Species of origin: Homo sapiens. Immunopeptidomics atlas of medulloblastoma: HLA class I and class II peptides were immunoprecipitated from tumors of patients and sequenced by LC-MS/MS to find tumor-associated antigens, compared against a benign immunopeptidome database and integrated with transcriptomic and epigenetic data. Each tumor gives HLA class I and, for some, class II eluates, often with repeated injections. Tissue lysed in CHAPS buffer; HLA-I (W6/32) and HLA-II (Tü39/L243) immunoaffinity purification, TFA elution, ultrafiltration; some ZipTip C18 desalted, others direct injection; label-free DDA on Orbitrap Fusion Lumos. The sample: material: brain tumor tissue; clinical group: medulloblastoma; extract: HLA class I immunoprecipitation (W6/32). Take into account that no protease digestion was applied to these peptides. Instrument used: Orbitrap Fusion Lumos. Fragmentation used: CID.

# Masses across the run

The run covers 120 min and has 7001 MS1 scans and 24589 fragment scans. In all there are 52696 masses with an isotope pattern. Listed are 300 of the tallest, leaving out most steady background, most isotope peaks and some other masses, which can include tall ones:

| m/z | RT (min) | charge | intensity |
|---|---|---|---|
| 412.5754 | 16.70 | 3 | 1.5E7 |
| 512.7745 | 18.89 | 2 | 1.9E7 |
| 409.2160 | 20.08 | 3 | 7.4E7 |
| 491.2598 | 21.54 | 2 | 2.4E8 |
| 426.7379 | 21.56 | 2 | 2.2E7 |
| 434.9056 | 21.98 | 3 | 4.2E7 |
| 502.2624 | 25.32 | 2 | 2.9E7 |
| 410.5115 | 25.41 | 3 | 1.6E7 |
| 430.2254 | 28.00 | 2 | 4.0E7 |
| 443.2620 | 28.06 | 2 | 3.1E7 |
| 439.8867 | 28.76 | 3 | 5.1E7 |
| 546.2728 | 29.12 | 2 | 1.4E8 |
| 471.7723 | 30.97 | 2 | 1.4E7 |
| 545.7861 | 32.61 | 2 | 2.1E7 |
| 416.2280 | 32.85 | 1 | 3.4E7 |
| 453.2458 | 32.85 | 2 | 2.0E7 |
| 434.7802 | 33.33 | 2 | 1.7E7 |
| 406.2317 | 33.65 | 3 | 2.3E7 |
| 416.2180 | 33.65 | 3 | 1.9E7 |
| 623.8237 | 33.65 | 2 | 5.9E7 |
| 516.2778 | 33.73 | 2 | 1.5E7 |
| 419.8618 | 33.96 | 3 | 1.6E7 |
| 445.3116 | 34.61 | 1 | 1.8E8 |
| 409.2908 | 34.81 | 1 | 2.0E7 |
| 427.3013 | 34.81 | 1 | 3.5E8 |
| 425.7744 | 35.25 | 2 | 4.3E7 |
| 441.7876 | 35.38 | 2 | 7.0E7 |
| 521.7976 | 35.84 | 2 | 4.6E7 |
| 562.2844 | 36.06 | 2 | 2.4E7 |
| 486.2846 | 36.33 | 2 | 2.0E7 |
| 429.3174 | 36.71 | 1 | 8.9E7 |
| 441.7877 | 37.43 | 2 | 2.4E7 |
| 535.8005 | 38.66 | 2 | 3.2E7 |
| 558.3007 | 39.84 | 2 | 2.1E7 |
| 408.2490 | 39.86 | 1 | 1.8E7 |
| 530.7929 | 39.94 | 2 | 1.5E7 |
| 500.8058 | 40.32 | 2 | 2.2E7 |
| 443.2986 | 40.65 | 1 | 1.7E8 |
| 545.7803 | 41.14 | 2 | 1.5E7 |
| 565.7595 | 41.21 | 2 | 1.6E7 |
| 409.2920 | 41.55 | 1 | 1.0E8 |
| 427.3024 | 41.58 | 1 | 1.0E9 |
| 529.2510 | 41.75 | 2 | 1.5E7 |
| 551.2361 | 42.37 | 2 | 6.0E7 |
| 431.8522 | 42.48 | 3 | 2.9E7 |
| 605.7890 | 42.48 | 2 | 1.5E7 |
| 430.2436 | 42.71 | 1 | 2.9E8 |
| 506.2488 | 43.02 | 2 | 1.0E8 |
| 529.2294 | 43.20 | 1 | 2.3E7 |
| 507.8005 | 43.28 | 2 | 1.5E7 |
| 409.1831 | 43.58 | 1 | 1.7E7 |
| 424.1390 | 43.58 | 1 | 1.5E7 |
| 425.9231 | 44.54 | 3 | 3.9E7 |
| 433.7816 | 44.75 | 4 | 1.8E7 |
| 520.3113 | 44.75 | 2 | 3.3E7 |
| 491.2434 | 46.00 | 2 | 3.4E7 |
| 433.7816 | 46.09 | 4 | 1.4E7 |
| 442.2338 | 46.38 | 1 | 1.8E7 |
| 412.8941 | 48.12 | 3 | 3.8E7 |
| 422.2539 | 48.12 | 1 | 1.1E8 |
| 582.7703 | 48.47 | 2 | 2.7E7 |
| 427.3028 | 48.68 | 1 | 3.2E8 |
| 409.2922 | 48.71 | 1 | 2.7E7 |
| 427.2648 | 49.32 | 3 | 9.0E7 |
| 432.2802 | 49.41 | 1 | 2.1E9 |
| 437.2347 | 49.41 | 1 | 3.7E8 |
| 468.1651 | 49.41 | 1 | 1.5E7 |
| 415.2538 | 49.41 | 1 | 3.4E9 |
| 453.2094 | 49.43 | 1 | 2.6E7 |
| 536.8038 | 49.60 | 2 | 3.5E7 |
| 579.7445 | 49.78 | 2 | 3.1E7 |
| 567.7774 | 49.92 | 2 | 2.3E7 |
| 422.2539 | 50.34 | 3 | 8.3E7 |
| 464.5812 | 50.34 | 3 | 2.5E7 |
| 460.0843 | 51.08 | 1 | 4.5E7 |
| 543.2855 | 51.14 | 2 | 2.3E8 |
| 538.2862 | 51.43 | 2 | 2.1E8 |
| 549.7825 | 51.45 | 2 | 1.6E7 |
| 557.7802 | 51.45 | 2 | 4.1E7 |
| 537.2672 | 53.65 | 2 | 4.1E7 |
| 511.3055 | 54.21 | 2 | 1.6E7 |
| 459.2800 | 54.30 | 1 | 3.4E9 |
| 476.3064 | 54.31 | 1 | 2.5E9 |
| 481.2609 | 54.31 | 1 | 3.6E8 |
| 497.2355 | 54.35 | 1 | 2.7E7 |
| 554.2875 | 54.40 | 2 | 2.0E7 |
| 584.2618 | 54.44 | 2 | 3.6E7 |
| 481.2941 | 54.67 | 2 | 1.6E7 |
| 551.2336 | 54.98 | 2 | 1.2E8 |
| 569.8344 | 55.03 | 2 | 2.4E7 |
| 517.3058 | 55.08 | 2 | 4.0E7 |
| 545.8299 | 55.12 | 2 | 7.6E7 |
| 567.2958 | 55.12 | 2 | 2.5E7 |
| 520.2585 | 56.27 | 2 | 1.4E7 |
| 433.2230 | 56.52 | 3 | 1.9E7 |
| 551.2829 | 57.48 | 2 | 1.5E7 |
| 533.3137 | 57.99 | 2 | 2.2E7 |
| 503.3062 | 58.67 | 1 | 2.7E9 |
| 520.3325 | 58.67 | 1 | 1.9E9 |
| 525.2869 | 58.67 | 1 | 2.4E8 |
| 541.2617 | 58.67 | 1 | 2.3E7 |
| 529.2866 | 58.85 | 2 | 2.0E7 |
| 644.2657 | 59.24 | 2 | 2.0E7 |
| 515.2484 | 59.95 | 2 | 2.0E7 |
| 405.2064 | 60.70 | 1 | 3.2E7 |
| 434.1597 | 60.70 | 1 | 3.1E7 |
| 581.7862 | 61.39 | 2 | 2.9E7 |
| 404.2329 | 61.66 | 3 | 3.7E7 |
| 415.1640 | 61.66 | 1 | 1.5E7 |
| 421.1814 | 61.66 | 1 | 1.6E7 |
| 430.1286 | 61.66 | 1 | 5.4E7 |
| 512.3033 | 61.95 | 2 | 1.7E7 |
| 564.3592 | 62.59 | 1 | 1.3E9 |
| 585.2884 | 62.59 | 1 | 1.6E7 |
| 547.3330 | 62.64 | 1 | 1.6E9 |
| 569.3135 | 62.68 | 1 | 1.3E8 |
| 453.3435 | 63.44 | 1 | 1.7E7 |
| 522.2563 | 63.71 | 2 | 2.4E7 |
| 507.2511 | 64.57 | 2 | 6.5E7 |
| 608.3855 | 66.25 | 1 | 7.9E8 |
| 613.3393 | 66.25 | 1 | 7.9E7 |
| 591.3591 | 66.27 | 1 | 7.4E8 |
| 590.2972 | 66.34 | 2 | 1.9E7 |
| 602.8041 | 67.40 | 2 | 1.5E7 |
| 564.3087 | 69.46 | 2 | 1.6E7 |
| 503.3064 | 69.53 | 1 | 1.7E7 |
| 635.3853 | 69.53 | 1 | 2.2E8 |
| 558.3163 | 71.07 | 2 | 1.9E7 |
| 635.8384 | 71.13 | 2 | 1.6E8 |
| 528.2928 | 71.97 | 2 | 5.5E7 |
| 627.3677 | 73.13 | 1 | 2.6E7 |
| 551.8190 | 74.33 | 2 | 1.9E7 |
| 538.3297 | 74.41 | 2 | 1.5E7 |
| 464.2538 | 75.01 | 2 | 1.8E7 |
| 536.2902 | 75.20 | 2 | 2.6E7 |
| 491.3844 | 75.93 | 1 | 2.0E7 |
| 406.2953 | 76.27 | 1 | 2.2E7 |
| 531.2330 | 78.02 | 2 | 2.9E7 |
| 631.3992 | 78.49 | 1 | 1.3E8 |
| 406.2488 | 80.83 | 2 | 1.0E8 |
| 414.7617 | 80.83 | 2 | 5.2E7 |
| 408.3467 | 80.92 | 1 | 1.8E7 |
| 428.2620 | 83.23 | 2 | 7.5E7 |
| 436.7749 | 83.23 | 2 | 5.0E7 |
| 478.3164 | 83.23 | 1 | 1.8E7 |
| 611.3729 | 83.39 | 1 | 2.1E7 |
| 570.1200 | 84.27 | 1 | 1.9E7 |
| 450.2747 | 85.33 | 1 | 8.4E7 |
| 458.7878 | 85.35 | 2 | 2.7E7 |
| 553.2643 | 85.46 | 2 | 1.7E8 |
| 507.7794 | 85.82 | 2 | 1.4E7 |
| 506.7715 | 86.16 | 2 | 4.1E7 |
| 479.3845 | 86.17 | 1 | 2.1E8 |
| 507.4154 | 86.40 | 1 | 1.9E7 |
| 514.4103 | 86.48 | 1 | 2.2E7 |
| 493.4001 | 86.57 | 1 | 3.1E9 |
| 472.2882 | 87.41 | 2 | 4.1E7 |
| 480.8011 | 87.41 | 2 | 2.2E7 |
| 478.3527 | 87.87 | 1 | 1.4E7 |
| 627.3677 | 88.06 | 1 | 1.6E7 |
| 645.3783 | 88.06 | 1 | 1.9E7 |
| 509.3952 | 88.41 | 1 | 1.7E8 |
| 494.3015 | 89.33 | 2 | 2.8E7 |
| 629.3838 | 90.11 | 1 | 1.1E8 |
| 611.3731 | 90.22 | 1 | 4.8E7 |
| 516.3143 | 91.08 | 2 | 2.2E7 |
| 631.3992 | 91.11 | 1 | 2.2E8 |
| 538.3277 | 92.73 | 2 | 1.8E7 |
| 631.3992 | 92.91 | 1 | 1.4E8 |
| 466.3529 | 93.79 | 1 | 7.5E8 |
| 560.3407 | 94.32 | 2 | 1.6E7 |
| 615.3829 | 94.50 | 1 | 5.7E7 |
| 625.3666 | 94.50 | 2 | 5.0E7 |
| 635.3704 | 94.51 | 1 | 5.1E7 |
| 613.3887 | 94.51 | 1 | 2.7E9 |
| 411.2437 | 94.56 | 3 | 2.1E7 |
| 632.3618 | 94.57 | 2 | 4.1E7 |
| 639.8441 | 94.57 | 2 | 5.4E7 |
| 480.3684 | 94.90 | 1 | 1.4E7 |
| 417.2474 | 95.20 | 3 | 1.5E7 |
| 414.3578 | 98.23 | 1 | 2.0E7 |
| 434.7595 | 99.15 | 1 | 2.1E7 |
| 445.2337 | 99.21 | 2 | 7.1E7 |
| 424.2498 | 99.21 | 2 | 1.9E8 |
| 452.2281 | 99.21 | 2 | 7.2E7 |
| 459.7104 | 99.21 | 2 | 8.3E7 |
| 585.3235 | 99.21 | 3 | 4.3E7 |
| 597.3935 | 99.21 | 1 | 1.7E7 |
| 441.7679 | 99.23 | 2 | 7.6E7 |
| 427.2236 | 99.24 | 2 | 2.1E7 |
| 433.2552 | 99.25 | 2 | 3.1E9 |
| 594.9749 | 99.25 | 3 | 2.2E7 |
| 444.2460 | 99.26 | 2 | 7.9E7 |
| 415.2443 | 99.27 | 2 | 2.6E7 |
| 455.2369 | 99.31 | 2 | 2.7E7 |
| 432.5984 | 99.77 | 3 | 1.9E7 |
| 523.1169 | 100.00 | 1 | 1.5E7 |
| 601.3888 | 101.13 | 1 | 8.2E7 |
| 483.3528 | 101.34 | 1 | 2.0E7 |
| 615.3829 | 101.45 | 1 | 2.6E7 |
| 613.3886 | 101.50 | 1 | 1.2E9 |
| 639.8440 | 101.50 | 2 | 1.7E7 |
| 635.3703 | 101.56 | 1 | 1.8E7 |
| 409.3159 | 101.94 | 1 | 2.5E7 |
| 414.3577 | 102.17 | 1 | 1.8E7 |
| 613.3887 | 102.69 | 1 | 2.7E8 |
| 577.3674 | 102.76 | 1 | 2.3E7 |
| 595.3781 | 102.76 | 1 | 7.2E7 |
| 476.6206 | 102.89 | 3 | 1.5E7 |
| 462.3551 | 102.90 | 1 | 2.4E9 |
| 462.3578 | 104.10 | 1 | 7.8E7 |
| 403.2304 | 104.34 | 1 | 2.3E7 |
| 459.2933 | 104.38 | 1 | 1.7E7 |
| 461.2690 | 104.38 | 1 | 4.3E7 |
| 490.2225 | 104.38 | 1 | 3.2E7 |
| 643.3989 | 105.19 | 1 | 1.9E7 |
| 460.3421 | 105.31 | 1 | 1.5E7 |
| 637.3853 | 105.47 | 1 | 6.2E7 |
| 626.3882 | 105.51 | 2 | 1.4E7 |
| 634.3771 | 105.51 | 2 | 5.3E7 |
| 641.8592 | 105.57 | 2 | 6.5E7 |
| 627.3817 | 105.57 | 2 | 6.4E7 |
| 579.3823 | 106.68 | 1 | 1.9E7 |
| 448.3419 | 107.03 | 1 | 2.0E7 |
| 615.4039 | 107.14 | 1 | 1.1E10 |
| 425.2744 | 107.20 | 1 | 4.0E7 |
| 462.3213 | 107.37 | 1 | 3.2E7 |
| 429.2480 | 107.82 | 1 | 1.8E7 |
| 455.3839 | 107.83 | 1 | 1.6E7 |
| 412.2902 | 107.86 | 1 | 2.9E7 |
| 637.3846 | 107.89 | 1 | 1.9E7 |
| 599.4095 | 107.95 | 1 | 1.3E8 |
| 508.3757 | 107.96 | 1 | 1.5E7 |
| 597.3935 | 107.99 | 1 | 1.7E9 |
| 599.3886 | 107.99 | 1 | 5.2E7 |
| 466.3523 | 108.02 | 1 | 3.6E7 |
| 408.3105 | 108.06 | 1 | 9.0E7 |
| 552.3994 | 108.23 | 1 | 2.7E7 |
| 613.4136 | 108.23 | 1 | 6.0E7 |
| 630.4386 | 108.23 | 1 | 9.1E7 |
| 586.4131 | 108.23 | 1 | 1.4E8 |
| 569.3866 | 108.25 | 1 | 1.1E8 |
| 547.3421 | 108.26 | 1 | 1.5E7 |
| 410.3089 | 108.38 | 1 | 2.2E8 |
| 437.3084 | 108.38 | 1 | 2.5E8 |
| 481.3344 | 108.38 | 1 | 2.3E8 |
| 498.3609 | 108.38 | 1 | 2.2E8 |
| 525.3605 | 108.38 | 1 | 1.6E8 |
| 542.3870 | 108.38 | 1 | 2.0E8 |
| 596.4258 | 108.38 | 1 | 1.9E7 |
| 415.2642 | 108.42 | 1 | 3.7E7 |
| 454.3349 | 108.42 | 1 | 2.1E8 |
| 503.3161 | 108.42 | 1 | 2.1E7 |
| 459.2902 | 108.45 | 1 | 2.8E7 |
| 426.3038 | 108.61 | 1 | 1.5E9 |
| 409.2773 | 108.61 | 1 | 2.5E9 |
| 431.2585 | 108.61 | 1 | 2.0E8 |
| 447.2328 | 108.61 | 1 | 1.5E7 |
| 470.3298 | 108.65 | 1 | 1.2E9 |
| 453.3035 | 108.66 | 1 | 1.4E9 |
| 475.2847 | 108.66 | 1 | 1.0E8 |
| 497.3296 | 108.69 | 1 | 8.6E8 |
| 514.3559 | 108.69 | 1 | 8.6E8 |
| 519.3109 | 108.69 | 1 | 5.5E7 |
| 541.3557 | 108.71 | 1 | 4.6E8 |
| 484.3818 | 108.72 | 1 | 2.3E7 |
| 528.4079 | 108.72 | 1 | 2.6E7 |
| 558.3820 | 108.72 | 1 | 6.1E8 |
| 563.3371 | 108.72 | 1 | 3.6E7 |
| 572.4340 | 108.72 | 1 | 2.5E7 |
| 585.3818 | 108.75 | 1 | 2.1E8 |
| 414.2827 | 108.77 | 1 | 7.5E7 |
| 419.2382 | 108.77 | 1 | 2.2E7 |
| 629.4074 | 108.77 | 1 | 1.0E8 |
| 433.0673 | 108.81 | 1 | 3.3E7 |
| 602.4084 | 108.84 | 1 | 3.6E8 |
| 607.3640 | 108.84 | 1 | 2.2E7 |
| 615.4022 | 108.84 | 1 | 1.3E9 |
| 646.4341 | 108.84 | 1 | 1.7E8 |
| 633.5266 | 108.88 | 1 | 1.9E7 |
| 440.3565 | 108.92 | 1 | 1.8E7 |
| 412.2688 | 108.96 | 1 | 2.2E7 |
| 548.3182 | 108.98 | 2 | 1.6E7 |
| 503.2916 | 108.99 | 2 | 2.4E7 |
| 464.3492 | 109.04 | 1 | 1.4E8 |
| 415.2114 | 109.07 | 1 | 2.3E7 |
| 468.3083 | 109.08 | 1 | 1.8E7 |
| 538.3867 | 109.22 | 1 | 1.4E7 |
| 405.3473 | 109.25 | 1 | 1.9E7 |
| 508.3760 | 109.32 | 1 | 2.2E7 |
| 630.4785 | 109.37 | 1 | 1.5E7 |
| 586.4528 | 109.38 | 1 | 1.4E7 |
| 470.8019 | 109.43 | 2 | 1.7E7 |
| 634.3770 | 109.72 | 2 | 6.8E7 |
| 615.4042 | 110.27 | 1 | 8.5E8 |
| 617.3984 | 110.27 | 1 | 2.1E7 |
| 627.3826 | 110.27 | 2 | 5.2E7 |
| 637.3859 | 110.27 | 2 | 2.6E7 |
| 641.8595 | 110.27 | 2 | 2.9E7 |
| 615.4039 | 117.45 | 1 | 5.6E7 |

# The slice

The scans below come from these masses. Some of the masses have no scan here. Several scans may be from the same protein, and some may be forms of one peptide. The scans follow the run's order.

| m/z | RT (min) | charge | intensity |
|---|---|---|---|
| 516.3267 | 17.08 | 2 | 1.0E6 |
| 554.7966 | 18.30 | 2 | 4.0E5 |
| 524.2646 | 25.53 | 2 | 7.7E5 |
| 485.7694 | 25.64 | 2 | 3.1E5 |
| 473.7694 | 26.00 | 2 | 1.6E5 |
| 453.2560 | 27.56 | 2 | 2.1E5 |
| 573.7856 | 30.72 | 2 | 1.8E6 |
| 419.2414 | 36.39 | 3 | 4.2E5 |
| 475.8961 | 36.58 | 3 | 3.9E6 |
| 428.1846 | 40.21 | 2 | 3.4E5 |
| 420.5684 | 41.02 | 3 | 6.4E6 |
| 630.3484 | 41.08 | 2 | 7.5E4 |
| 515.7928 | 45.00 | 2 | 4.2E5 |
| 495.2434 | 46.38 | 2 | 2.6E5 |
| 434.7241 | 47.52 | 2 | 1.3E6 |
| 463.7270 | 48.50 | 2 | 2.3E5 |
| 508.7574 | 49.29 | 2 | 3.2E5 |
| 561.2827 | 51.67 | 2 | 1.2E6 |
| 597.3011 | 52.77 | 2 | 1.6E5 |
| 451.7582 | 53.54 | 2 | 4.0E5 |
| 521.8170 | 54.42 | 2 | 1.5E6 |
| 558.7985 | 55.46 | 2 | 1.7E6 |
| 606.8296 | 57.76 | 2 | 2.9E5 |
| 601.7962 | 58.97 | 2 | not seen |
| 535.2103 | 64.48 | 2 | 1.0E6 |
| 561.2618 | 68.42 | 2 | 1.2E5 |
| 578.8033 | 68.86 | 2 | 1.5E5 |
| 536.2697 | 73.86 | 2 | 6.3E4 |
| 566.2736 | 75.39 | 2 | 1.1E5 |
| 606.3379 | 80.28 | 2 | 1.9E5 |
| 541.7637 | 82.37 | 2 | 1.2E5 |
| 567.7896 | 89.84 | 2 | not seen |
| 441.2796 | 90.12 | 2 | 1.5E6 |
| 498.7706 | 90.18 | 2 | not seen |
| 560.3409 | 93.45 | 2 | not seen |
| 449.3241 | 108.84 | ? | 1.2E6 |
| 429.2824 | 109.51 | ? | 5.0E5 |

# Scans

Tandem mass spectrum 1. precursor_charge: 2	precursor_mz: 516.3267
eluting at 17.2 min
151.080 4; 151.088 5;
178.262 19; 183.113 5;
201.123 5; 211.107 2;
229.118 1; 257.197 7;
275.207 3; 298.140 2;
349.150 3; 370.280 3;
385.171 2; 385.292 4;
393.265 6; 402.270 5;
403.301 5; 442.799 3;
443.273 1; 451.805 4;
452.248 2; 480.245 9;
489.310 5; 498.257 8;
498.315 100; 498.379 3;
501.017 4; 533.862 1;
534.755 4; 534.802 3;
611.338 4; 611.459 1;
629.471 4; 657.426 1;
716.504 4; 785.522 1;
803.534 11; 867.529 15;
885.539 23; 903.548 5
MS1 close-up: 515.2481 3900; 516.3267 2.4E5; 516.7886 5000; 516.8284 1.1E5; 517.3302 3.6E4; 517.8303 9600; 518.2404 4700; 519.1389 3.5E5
Candidate: EVSSIIKKK [99%]
Matched peaks: b8 at 885.539 | b8-H2O at 867.529 | y7 at 803.534 | b5-H2O at 498.257 | y2-H2O at 257.197 | y7-H2O++ at 393.265 | y7++ at 402.270 | a2 at 201.123 | y3 at 403.301 | b6-H2O at 611.338 | y8++ at 451.805 | y3-H2O at 385.292 | y6 at 716.504 | y5 at 629.471 | y2 at 275.207 | y8-H2O++ at 442.799 | y4-H2O at 498.379 | int IKK at 370.280 | b4-H2O at 385.171 | b3-H2O at 298.140 | b2-H2O at 211.107 | b8++ at 443.273 | b2 at 229.118 | y7-H2O at 785.522

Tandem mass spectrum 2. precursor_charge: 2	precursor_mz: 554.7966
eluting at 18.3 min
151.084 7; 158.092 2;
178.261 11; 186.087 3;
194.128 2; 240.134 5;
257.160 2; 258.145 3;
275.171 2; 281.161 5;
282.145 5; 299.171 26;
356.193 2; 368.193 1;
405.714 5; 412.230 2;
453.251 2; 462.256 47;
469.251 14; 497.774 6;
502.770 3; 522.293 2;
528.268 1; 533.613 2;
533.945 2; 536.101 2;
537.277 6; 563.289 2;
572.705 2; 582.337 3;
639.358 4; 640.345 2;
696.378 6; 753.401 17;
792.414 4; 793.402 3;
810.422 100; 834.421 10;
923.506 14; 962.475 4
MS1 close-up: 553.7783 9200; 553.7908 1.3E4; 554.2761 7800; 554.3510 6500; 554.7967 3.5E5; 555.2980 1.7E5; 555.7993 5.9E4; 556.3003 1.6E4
Candidate: NAIGGGGIGHQK [99%]
Matched peaks: y9 at 810.422 | y10++ at 462.256 | b3 at 299.171 | y8 at 753.401 | y10 at 923.506 | y4 at 469.251 | b10 at 834.421 | y11++ at 497.774 | y7 at 696.378 | b3-H2O at 281.161 | y9++ at 405.714 | b3-NH3 at 282.145 | y6 at 639.358 | b11 at 962.475 | y2-NH3 at 258.145 | b2 at 186.087 | y5 at 582.337 | y2 at 275.171 | b8 at 640.345 | b4 at 356.193 | y3 at 412.230 | y2-H2O at 257.160 | a2 at 158.092

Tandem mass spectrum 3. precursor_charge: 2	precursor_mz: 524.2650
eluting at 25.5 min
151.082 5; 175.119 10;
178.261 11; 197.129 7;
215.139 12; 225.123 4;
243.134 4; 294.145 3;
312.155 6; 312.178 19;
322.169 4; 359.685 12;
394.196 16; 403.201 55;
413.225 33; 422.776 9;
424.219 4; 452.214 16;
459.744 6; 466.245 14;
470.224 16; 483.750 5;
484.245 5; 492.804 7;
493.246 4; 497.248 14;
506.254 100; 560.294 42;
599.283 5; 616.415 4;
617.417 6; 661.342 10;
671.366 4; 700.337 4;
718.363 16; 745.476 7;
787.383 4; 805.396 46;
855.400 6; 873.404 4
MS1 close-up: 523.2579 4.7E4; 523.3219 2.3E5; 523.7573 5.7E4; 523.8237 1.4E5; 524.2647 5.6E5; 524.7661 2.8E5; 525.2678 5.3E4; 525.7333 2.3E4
Candidate: EISGTFTHR [99%]
Matched peaks: y7++ at 403.201 | y7 at 805.396 | y4 at 560.294 | y3 at 413.225 | y2 at 312.178 | b5-H2O at 470.224 | y7-H2O++ at 394.196 | y6 at 718.363 | a2 at 215.139 | y6++ at 359.685 | y5 at 661.342 | y1 at 175.119 | b8-H2O at 855.400 | y8++ at 459.744 | b3-H2O at 312.155 | y7-H2O at 787.383 | b2 at 243.134 | y5-H2O++ at 322.169 | b2-H2O at 225.123 | b8 at 873.404

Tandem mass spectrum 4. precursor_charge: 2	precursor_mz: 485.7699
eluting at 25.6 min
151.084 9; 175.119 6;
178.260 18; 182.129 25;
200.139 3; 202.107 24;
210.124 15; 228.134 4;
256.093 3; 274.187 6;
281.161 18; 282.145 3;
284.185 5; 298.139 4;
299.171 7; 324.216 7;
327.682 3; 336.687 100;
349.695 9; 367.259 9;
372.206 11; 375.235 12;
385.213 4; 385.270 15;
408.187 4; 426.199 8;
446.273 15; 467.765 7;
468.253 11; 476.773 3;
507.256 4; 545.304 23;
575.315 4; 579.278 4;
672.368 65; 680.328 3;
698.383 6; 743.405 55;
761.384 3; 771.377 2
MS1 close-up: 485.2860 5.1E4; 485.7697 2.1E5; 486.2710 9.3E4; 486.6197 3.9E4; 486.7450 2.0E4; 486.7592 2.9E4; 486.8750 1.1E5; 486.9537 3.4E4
Candidate: QVAPEATVR [99%]
Matched peaks: y6++ at 336.687 | y6 at 672.368 | y7 at 743.405 | b3-H2O at 281.161 | b2-H2O at 210.124 | y4 at 446.273 | y3 at 375.235 | y7++ at 372.206 | b3 at 299.171 | y2 at 274.187 | y1 at 175.119 | b6-NH3 at 579.278 | b2 at 228.134 | int APE at 298.139 | y5 at 575.315 | b5-H2O at 507.256 | a2 at 200.139 | y6-H2O++ at 327.682 | b7-NH3 at 680.328 | b3-NH3 at 282.145

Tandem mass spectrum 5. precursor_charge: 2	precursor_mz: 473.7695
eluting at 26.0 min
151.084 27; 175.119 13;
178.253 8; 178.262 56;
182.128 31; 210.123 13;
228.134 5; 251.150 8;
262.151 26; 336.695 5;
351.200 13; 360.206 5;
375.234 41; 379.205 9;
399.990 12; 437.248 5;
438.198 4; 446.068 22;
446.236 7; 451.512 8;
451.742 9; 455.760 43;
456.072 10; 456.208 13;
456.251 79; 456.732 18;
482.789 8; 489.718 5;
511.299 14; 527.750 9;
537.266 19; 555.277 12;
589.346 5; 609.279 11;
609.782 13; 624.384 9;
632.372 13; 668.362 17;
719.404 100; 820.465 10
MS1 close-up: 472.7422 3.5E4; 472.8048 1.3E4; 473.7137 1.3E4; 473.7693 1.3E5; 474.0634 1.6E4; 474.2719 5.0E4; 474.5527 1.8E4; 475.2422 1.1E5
Candidate: QVSGTVISR [99%]
Matched peaks: y7 at 719.404 | y3 at 375.234 | y2 at 262.151 | b7-NH3 at 668.362 | y1 at 175.119 | y6 at 632.372 | b2-H2O at 210.123 | b5-NH3 at 456.208 | y7-H2O++ at 351.200 | b6-NH3 at 555.277 | b2 at 228.134 | y7++ at 360.206

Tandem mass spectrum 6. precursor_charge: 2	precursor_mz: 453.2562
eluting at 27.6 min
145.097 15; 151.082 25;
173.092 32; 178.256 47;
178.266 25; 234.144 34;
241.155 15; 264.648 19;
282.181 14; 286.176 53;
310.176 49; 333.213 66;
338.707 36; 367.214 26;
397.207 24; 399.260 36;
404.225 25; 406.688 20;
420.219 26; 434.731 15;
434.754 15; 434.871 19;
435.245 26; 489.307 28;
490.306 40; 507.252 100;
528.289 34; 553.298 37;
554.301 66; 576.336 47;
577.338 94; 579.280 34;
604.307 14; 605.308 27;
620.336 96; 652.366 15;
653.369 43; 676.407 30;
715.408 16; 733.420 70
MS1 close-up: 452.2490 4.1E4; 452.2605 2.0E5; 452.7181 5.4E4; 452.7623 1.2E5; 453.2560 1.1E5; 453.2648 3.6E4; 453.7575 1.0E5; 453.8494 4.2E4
Candidate: TAILSSASR [99%]
Matched peaks: y5 at 507.252 | y6 at 620.336 | y7 at 733.420 | b3 at 286.176 | b4 at 399.260 | b2 at 173.092 | y4 at 420.219 | y7++ at 367.214 | y7-H2O at 715.408 | a2 at 145.097

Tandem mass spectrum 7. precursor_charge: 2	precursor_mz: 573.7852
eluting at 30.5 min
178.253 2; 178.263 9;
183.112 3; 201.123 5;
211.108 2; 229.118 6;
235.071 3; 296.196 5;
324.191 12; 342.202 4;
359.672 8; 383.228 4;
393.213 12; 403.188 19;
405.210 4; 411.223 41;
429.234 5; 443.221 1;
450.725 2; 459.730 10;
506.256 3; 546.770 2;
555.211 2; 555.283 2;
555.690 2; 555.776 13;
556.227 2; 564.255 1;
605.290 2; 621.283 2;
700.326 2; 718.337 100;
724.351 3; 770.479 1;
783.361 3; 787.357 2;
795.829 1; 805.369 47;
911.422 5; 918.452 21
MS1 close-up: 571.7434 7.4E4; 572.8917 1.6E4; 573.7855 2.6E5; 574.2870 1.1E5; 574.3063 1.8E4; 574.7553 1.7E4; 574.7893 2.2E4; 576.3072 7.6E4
Candidate: EVISPDTTER [99%]
Matched peaks: y6 at 718.337 | y7 at 805.369 | b4-H2O at 411.223 | y8 at 918.452 | y7++ at 403.188 | b3-H2O at 324.191 | y8++ at 459.730 | y6++ at 359.672 | b2 at 229.118 | a2 at 201.123 | b4 at 429.234 | y3 at 405.210 | b3 at 342.202 | y4 at 506.256 | b7-H2O at 724.351 | b2-H2O at 211.108 | y5 at 621.283 | y6-H2O at 700.326 | y7-H2O at 787.357 | y8-H2O++ at 450.725

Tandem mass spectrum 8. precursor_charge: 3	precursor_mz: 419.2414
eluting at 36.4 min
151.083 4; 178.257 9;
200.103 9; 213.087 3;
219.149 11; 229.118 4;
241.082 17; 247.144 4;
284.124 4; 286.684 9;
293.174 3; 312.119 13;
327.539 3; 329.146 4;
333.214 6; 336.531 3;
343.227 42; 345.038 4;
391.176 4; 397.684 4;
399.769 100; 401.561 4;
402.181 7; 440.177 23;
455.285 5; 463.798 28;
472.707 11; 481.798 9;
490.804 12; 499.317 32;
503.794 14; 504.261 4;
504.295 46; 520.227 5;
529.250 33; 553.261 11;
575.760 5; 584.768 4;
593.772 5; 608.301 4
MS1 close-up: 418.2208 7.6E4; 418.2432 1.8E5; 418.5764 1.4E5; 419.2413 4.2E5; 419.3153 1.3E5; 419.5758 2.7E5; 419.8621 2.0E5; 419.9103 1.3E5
Candidate: EEAQIIQRRL [99%]
Matched peaks: y6++ at 399.769 | y5++ at 343.227 | y8++ at 499.317 | y7++ at 463.798 | b4-H2O at 440.177 | b2-H2O at 241.082 | b3-H2O at 312.119 | y8-NH3++ at 490.804 | b5-H2O at 553.261 | y4++ at 286.684 | int AQ at 200.103 | y8+++ at 333.214 | y7-NH3++ at 455.285 | int EAQ at 329.146

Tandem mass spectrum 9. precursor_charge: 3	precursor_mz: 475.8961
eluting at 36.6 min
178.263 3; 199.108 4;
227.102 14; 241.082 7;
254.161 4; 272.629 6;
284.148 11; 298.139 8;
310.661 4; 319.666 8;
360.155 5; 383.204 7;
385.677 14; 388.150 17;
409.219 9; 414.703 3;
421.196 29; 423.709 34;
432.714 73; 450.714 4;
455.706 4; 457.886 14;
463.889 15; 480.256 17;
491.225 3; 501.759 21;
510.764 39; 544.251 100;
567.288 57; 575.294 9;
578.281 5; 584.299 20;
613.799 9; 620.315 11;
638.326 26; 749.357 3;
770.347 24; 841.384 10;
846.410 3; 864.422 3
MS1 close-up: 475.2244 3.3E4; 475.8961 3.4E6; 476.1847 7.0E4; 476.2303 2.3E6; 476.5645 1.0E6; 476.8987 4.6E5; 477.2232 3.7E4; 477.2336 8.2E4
Candidate: EEFRPEASARAY [99%]
Matched peaks: b4-H2O at 544.251 | y8++ at 432.714 | y5 at 567.288 | y9++ at 510.764 | y8-H2O++ at 423.709 | b7-H2O++ at 421.196 | y6 at 638.326 | b6-H2O at 770.347 | y9-H2O++ at 501.759 | y10++ at 584.299 | b3-H2O at 388.150 | y4 at 480.256 | int PE at 227.102 | b6-H2O++ at 385.677 | y5++ at 284.148 | y6-H2O at 620.315 | b7-H2O at 841.384 | y10-H2O++ at 575.294 | b11-H2O++ at 613.799 | y3 at 409.219 | y6++ at 319.666 | int PEA at 298.139 | int RPE at 383.204 | b2-H2O at 241.082 | b4-H2O++ at 272.629 | b10-H2O++ at 578.281 | y6-H2O++ at 310.661 | int RP at 254.161 | int PE-CO at 199.108 | y8 at 864.422 | y8-H2O at 846.410 | y7-H2O at 749.357

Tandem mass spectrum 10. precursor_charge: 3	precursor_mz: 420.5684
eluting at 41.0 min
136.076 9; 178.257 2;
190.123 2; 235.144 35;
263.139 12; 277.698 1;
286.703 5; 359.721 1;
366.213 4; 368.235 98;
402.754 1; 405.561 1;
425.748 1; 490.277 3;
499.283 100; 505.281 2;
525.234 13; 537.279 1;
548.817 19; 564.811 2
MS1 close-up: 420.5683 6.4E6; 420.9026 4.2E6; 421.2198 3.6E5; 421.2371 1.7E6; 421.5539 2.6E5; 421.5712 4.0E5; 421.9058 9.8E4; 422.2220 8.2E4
Candidate: YVFDKRLRY [99%]
Matched peaks: y7++ at 499.283 | y5++ at 368.235 | a2 at 235.144 | y8++ at 548.817 | b4 at 525.234 | b2 at 263.139 | immonium Y at 136.076 | y8+++ at 366.213 | y7-H2O++ at 490.277 | y6++ at 425.748 | y5-NH3++ at 359.721

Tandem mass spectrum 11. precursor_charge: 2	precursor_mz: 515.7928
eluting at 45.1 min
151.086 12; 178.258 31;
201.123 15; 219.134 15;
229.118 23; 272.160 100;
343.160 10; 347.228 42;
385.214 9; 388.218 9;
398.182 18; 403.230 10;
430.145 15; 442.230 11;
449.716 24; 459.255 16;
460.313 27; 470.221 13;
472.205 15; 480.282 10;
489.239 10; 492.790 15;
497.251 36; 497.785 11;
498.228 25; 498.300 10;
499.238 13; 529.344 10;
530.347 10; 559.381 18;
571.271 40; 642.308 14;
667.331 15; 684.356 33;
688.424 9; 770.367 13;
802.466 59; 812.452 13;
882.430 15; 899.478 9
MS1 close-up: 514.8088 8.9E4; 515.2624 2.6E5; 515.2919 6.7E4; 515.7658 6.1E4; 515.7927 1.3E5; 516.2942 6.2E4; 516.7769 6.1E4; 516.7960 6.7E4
Candidate: VENEVIKSL [99%]
Matched peaks: y7 at 802.466 | y3 at 347.228 | b5 at 571.271 | b6 at 684.356 | y4 at 460.313 | b2 at 229.118 | y5 at 559.381 | a2 at 201.123 | y2 at 219.134 | b6-NH3 at 667.331 | b4 at 472.205 | b7 at 812.452 | b3 at 343.160 | y6 at 688.424 | b8 at 899.478

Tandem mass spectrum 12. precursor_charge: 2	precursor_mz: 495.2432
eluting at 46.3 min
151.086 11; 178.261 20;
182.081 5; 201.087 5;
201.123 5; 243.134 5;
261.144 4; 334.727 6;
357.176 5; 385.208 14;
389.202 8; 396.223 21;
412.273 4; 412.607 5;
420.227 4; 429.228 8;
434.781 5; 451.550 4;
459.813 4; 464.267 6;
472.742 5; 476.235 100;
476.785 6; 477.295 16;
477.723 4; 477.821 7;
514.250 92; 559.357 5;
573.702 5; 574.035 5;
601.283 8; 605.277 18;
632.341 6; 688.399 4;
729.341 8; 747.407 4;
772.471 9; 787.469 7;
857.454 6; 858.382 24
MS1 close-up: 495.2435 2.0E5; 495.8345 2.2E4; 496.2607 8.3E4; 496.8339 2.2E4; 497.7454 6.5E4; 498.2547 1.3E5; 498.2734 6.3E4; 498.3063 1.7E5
Candidate: AEALESQEL [99%]
Matched peaks: y4 at 476.235 | b5 at 514.250 | b8 at 858.382 | y5 at 605.277 | b4 at 385.208 | b6 at 601.283 | y3 at 389.202 | b7 at 729.341 | y2-H2O at 243.134 | b2 at 201.087 | y2 at 261.144

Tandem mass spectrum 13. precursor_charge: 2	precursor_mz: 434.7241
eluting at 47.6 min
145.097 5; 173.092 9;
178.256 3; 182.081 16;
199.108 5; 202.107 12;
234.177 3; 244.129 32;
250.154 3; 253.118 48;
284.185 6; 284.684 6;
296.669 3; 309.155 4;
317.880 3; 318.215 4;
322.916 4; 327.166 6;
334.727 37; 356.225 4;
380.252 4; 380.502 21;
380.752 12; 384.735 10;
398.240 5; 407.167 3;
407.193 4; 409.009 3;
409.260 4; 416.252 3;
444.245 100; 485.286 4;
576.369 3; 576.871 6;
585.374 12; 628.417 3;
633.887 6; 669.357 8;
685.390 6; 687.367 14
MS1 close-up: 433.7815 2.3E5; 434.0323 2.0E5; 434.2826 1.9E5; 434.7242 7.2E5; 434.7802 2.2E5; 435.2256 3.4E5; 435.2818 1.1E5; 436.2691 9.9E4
Candidate: SISGVTAAY [90%]
Matched peaks: b5 at 444.245 | y2 at 253.118 | int SGV at 244.129 | y1 at 182.081 | b8 at 687.367 | int TA at 173.092 | b8-H2O at 669.357 | b4-H2O at 327.166 | int TA-CO at 145.097 | y4-H2O at 407.193 | a5 at 416.252

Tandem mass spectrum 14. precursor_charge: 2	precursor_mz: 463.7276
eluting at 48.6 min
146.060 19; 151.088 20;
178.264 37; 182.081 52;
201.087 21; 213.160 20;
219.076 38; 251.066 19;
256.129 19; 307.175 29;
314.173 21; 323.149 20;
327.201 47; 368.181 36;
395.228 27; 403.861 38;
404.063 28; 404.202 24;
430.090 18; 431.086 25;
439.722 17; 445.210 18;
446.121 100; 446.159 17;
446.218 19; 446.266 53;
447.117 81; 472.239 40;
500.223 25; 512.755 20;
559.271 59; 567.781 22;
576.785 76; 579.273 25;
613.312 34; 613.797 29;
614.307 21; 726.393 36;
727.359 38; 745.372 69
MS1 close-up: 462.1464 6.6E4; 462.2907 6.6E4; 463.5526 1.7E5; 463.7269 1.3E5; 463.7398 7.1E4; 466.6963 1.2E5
Candidate: AELSASSVY [99%]
Matched peaks: b8 at 745.372 | b6 at 559.271 | y1 at 182.081 | b5 at 472.239 | b8-H2O at 727.359 | y3 at 368.181 | b3 at 314.173 | b2 at 201.087

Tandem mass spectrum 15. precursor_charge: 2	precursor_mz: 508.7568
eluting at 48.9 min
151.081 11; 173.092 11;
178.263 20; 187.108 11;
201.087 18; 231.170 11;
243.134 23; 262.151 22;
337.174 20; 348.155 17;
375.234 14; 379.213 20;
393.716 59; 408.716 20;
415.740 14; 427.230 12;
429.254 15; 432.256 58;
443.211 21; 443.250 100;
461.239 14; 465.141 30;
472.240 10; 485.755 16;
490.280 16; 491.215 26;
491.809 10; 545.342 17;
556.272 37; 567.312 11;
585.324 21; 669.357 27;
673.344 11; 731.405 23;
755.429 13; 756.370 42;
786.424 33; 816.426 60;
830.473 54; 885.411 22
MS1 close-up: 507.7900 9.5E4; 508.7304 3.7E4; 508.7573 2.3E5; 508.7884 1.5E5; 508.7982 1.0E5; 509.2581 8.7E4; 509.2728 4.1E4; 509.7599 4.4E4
Candidate: AEFIETHGI [99%]
Matched peaks: y7 at 816.426 | y5 at 556.272 | y6 at 669.357 | b8 at 885.411 | b8++ at 443.211 | y7++ at 408.716 | b2 at 201.087 | b3 at 348.155 | b4 at 461.239 | y4 at 427.230 | a2 at 173.092

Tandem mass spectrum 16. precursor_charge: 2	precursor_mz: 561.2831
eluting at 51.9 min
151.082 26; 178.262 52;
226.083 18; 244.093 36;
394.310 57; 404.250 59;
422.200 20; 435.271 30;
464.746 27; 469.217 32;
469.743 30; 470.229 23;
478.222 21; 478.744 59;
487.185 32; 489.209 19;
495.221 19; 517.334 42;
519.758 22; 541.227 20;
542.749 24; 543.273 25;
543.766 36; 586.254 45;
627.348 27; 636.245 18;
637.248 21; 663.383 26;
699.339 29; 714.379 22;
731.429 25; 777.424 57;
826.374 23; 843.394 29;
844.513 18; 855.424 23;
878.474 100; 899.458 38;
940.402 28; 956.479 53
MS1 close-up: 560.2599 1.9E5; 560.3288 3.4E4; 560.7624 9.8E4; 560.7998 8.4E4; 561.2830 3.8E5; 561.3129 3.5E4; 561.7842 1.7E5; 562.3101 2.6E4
Candidate: RELDLSGQGF [90%]
Matched peaks: b9++ at 478.744 | b9 at 956.479 | b8 at 899.458 | b9-H2O++ at 469.743 | b5 at 627.348 | b9-NH3++ at 470.229 | b6 at 714.379 | y5 at 495.221

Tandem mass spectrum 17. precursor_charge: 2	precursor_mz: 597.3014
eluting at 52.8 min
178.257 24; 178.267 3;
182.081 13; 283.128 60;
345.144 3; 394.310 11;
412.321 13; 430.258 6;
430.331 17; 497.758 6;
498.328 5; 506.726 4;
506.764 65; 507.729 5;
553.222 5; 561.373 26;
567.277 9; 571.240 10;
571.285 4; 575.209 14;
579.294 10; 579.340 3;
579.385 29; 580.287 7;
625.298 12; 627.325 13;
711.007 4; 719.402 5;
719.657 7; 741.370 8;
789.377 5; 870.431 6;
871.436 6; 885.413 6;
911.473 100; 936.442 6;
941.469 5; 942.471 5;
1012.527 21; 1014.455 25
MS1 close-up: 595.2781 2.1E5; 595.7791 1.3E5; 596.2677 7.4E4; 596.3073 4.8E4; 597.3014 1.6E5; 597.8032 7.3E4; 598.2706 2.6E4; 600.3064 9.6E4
Candidate: HNVYINGITY [90%]
Matched peaks: b8 at 911.473 | b9++ at 506.764 | y2 at 283.128 | b9 at 1012.527 | b5 at 627.325 | y1 at 182.081 | y5 at 567.277 | b6 at 741.370 | b9-H2O++ at 497.758

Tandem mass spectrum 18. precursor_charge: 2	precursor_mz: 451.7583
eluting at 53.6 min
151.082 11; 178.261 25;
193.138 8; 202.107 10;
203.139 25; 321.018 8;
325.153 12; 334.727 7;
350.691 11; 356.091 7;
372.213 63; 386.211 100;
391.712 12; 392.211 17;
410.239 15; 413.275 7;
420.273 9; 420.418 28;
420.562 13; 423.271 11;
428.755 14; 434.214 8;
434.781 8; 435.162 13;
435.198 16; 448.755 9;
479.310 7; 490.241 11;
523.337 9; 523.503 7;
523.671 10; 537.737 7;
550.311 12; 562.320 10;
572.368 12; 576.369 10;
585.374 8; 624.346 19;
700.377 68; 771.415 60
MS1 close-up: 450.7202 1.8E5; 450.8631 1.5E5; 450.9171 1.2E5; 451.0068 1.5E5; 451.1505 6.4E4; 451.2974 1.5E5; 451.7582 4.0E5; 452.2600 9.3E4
Candidate: FARDPLAL [45%] or something else [55%]
Matched peaks: b7++ at 386.211 | b6 at 700.377 | b7 at 771.415 | y2 at 203.139 | b4 at 490.241 | b6++ at 350.691 | y4 at 413.275

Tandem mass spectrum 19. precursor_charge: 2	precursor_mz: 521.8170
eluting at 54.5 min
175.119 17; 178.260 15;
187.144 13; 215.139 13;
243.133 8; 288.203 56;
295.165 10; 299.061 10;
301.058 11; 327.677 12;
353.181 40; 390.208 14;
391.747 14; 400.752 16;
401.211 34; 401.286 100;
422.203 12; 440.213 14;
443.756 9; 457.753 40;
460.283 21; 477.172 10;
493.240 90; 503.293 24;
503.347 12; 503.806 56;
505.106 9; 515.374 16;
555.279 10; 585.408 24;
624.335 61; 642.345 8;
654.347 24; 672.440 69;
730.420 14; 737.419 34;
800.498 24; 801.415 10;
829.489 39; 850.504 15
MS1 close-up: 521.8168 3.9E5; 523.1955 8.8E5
Candidate: ELQSALLLR [99%]
Matched peaks: y3 at 401.286 | y6 at 672.440 | b6-H2O at 624.335 | y2 at 288.203 | b3-H2O at 353.181 | b7-H2O at 737.419 | y5 at 585.408 | y7 at 800.498 | y1 at 175.119 | y7++ at 400.752 | b8-H2O at 850.504 | b4-H2O at 440.213 | y7-H2O++ at 391.747 | a2 at 215.139 | b2 at 243.133 | b6 at 642.345
Probably mixed in: TIVNILTNR, 2+, precursor 522.31. Ions: y3 at 390.208 | y4 at 503.293 | y6 at 730.420 | y7 at 829.489

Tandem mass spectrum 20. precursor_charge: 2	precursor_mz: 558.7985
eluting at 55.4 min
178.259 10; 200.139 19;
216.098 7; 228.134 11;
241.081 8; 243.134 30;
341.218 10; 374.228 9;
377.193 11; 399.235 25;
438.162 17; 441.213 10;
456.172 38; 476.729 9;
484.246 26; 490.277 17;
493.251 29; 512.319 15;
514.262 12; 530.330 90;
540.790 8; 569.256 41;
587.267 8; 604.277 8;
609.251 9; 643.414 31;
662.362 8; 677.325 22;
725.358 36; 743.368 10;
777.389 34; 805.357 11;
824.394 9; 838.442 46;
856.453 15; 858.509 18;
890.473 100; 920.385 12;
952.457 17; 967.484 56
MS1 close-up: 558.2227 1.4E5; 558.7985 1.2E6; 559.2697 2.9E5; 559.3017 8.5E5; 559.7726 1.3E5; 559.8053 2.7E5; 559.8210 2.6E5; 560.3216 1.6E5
Candidate: EESQIRIEL [99%]
Matched peaks: y4 at 530.330 | b8-H2O at 967.484 | b7-H2O at 838.442 | b5-H2O at 569.256 | b4-H2O at 456.172 | b6-H2O at 725.358 | y5 at 643.414 | y2-H2O at 243.134 | b8++ at 493.251 | b8-H2O++ at 484.246 | int RIE at 399.235 | y7 at 858.509 | b7 at 856.453 | y4-H2O at 512.319 | b6 at 743.368 | y3 at 374.228 | b5 at 587.267 | b2-H2O at 241.081 | int SQ at 216.098
Probably mixed in: NIIDNPYLR, 2+, precursor 559.30. Ions: b2 at 228.134 | b3 at 341.218 | y5 at 662.362 | y6 at 777.389 | y7 at 890.473

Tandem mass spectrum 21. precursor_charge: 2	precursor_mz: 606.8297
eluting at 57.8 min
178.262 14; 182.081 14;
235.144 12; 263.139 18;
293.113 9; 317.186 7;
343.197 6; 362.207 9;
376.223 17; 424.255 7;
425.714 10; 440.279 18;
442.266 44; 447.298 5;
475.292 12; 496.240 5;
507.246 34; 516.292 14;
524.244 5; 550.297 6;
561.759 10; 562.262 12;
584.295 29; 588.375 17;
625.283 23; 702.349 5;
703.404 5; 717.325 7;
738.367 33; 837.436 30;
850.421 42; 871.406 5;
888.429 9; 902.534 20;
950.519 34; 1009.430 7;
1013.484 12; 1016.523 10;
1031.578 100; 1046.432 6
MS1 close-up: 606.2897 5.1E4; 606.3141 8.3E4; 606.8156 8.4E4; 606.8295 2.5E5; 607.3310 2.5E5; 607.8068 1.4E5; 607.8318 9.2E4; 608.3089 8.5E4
Candidate: VYIVLDKAEY [99%]
Matched peaks: b9 at 1031.578 | y8 at 950.519 | y6 at 738.367 | y7 at 837.436 | y5 at 625.283 | b8 at 902.534 | b2 at 263.139 | b5 at 588.375 | b3 at 376.223 | b9++ at 516.292 | y1 at 182.081 | b4 at 475.292 | a2 at 235.144 | y2-H2O at 293.113 | b6 at 703.404 | a4 at 447.298

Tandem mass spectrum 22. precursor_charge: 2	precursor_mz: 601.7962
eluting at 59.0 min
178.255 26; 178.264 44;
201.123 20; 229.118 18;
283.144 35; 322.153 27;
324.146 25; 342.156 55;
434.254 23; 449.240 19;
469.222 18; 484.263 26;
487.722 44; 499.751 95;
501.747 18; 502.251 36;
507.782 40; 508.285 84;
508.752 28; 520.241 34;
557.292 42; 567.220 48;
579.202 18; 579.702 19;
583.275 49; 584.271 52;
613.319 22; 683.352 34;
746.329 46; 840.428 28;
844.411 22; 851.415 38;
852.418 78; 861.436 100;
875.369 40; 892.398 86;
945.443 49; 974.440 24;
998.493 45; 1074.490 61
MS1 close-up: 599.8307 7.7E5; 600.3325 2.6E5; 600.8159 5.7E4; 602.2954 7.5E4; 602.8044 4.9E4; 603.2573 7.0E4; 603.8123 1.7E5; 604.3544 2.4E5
Candidate: KEFDELVHW [99%]
Matched peaks: b7 at 861.436 | b8++ at 499.751 | y8 at 1074.490 | y2 at 342.156 | y7 at 945.443 | b8 at 998.493 | b4 at 520.241 | y5 at 683.352 | y2-H2O at 324.146 | b7-NH3 at 844.411

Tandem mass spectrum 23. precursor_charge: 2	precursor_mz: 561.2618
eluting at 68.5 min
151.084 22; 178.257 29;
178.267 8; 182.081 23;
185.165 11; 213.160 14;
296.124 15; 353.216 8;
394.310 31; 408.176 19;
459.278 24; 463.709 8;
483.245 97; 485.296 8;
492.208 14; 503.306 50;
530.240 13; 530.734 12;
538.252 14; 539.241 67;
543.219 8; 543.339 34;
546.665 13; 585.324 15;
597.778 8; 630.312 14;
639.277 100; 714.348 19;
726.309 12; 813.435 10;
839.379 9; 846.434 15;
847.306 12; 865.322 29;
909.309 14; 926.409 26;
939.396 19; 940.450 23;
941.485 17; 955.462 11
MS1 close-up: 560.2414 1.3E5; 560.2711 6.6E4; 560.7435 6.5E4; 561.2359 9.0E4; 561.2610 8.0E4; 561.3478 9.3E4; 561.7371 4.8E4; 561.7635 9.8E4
Candidate: AEQYFSTLY [99%]
Matched peaks: b5 at 639.277 | y4 at 483.245 | y1 at 182.081 | y5 at 630.312 | b4 at 492.208 | b6 at 726.309

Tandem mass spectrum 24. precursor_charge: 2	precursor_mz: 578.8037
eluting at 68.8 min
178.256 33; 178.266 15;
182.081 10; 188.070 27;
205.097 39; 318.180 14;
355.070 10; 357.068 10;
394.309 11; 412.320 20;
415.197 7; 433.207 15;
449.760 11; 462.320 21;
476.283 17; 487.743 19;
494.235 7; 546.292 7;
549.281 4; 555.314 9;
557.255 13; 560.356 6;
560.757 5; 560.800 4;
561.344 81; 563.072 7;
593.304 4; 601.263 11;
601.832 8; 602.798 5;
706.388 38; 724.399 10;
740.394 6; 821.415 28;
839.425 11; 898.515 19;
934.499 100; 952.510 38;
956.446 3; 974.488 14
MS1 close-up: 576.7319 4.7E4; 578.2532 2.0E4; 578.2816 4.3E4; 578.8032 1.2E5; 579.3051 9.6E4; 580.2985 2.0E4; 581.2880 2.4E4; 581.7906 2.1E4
Candidate: EEPRVIDLW [99%]
Matched peaks: b8-H2O at 934.499 | y1 at 205.097 | b8 at 952.510 | b6-H2O at 706.388 | b7-H2O at 821.415 | y7 at 898.515 | y3 at 433.207 | y2 at 318.180 | y7++ at 449.760 | b7 at 839.425 | b6 at 724.399 | y3-H2O at 415.197 | y4 at 546.292 | b4-H2O at 494.235 | b5-H2O at 593.304

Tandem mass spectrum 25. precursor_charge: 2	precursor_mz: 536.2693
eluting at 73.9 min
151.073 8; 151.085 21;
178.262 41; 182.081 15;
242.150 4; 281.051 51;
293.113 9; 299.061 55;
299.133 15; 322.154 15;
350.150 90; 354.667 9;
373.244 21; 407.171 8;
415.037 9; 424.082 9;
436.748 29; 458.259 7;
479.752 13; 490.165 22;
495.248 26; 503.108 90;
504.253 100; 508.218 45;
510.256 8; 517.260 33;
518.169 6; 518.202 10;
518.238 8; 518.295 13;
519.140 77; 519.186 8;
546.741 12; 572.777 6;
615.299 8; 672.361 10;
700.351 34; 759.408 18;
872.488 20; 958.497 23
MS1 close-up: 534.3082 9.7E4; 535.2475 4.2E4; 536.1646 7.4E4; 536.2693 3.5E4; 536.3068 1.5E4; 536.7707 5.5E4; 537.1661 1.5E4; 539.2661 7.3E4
Candidate: not identified

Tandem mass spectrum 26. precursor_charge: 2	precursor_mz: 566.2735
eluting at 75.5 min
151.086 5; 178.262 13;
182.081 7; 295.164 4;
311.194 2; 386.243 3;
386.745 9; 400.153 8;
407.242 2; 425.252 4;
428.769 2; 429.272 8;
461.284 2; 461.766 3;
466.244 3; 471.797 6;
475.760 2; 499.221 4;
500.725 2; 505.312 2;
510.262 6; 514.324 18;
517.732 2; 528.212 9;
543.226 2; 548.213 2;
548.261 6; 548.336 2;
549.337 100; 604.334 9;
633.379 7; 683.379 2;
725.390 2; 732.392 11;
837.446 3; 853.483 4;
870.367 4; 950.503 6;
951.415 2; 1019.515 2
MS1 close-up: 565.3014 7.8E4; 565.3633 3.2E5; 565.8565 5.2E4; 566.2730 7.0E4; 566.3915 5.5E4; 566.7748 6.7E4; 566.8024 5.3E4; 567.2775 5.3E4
Candidate: IYIDVQSMY [90%]
Matched peaks: b6 at 732.392 | y4 at 528.212 | b5 at 604.334 | y3 at 400.153 | y1 at 182.081

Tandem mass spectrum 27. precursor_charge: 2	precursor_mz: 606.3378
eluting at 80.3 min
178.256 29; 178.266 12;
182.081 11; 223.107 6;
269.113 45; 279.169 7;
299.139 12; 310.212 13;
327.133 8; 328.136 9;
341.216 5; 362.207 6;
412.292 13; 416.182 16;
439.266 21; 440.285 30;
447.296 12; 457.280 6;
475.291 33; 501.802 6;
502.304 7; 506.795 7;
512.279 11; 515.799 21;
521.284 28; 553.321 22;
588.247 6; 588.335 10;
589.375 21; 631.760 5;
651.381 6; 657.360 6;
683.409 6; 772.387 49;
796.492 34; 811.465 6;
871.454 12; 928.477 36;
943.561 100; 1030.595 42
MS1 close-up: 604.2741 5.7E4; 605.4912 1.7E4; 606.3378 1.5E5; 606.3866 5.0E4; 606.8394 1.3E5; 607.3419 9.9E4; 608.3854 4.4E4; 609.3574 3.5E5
Candidate: GLLGVDKLFSY [99%]
Matched peaks: b9 at 943.561 | y6 at 772.387 | y2 at 269.113 | b10 at 1030.595 | y8 at 928.477 | b8 at 796.492 | b5 at 440.285 | y9++ at 521.284 | b10++ at 515.799 | y3 at 416.182 | a5 at 412.292 | y7 at 871.454 | y1 at 182.081 | y9-H2O++ at 512.279 | b10-H2O++ at 506.795 | y5 at 657.360 | b7 at 683.409 | b4 at 341.216

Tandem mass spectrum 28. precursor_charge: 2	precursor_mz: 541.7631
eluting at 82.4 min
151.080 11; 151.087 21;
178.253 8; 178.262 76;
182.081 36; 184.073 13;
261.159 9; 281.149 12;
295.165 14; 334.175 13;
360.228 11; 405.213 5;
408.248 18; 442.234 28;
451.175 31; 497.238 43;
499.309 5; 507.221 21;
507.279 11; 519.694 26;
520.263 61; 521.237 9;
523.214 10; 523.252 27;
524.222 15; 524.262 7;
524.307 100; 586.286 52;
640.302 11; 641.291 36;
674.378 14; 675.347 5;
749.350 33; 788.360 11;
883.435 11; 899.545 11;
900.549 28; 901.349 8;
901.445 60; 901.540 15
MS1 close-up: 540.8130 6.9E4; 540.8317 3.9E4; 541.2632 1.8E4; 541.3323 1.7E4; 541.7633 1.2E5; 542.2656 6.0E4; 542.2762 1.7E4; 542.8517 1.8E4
Candidate: GLYYGSFLY [99%]
Matched peaks: b8 at 901.445 | y5 at 586.286 | b4 at 497.238 | y1 at 182.081 | b6 at 641.291 | y6 at 749.350 | y3 at 442.234 | y2 at 295.165 | b3 at 334.175 | b7 at 788.360 | b8-H2O at 883.435 | int GSFL at 405.213

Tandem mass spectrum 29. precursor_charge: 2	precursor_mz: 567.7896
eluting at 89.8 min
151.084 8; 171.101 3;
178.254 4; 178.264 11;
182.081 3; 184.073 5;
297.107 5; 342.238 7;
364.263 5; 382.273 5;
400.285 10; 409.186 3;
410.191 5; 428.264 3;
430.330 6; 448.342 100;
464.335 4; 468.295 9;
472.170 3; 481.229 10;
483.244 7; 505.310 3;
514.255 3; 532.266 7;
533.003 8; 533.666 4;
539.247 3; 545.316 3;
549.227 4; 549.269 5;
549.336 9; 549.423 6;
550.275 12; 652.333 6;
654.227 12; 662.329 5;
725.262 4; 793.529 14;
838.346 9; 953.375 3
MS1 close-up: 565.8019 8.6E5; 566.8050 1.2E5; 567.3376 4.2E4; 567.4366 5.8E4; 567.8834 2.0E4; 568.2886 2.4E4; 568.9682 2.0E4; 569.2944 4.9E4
Candidate: LFYDLSTLY [90%]
Matched peaks: y4 at 483.244 | b5 at 652.333 | b4 at 539.247 | y1 at 182.081

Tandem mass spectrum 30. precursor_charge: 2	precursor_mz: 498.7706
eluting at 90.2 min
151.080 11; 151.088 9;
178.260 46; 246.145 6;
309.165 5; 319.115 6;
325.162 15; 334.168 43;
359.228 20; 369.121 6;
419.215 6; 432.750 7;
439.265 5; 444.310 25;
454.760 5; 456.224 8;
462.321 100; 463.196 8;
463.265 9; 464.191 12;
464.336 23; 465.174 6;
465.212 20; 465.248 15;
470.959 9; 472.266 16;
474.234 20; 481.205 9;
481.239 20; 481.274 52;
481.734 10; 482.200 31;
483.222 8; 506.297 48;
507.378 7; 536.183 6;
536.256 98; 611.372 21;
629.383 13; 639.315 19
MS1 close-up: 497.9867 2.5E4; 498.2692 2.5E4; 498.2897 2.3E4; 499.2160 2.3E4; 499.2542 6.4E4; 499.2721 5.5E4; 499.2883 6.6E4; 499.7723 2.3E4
Candidate: unassigned

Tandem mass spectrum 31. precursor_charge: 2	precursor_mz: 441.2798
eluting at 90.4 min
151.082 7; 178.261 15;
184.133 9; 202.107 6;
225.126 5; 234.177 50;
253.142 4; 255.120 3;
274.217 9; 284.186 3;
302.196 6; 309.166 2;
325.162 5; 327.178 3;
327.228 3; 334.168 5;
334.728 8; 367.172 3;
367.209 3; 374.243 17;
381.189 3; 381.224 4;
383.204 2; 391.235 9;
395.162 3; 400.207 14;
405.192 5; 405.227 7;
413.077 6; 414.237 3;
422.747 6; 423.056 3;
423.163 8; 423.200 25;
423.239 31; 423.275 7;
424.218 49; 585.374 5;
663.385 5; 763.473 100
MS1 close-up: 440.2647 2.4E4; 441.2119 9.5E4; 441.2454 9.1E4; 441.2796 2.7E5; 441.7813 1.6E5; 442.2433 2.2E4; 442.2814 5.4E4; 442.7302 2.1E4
Candidate: unknown

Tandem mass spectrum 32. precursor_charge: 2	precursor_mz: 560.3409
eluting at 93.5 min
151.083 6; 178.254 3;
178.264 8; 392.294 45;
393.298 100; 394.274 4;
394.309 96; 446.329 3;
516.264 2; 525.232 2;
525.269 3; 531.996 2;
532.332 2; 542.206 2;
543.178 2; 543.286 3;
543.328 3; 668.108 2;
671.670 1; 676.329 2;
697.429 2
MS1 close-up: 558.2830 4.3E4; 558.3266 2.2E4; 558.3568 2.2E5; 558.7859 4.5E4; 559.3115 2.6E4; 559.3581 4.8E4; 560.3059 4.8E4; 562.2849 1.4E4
Candidate: no confident match

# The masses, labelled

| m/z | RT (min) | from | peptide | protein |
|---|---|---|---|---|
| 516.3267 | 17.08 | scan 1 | EVSSIIKKK | ARFGAP3 |
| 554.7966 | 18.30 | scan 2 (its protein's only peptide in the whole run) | NAIGGGGIGHQK | ETV3 (rests on one peptide) |
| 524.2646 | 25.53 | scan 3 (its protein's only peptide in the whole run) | EISGTFTHR | AP2B1 (rests on one peptide) |
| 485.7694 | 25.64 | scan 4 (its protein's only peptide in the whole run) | QVAPEATVR | DIPK1B (rests on one peptide) |
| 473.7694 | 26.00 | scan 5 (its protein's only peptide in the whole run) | QVSGTVISR | DARS2 (rests on one peptide) |
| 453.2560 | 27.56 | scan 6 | TAILSSASR | CCNH |
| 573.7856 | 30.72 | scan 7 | EVISPDTTER | COL6A2 |
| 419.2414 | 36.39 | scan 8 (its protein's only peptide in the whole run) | EEAQIIQRRL | UTP3 (rests on one peptide) |
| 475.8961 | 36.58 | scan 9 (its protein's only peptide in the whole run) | EEFRPEASARAY | TMCC3 (rests on one peptide) |
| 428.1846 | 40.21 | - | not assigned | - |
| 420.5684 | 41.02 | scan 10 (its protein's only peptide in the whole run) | YVFDKRLRY | CDYL2 (rests on one peptide) |
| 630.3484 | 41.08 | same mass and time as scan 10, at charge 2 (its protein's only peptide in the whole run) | YVFDKRLRY | CDYL2 (rests on one peptide) |
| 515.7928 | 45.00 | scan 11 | VENEVIKSL | GTF3C1 |
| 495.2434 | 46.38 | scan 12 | AEALESQEL | A2M |
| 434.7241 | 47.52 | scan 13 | SISGVTAAY | IQGAP1 |
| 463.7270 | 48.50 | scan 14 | AELSASSVY | A2M |
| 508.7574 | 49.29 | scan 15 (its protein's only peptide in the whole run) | AEFIETHGI | ARHGAP31 (rests on one peptide) |
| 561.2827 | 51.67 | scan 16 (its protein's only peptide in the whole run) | RELDLSGQGF | FBXL6 (rests on one peptide) |
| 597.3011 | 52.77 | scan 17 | HNVYINGITY | A2M |
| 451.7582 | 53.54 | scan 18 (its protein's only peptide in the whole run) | FARDPLAL (only a guess) | DCHS1, if the peptide is right (rests on one peptide) |
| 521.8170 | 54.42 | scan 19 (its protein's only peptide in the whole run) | ELQSALLLR | UBE2G1 (rests on one peptide) |
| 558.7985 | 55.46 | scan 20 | EESQIRIEL | ROCK2 |
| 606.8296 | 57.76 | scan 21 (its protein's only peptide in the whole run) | VYIVLDKAEY | ORC5 (rests on one peptide) |
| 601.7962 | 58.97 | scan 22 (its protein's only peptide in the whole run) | KEFDELVHW | DDX60 (rests on one peptide) |
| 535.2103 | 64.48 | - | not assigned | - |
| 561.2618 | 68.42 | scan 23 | AEQYFSTLY | ROCK2 (or a close relative) |
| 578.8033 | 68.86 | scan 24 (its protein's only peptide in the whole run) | EEPRVIDLW | LRPAP1 (rests on one peptide) |
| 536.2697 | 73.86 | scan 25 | not assigned | - |
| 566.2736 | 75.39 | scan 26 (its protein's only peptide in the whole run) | IYIDVQSMY | LIFR (rests on one peptide) |
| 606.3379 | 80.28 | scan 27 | GLLGVDKLFSY | ATG2B |
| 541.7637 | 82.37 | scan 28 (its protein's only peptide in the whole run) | GLYYGSFLY | MT-CYB (rests on one peptide) |
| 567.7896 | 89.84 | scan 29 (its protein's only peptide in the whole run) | LFYDLSTLY | TLR2 (rests on one peptide) |
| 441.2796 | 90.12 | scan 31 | not assigned | - |
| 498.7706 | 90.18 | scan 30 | not assigned | - |
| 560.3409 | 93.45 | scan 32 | not assigned | - |
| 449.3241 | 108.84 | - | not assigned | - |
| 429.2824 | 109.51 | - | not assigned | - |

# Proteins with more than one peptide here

- Scans 12, 14 and 17: 3 peptides of Alpha-2-macroglobulin (A2M, P01023). These scans cover residues 611-619, 646-655 and 874-882 of its 1474 residues.
- Scans 20 and 23: 2 peptides of Rho-associated protein kinase 2 (ROCK2, O75116). These scans cover residues 868-876 and 1097-1105 of its 1388 residues. 1 of the peptides could also come from a close relative.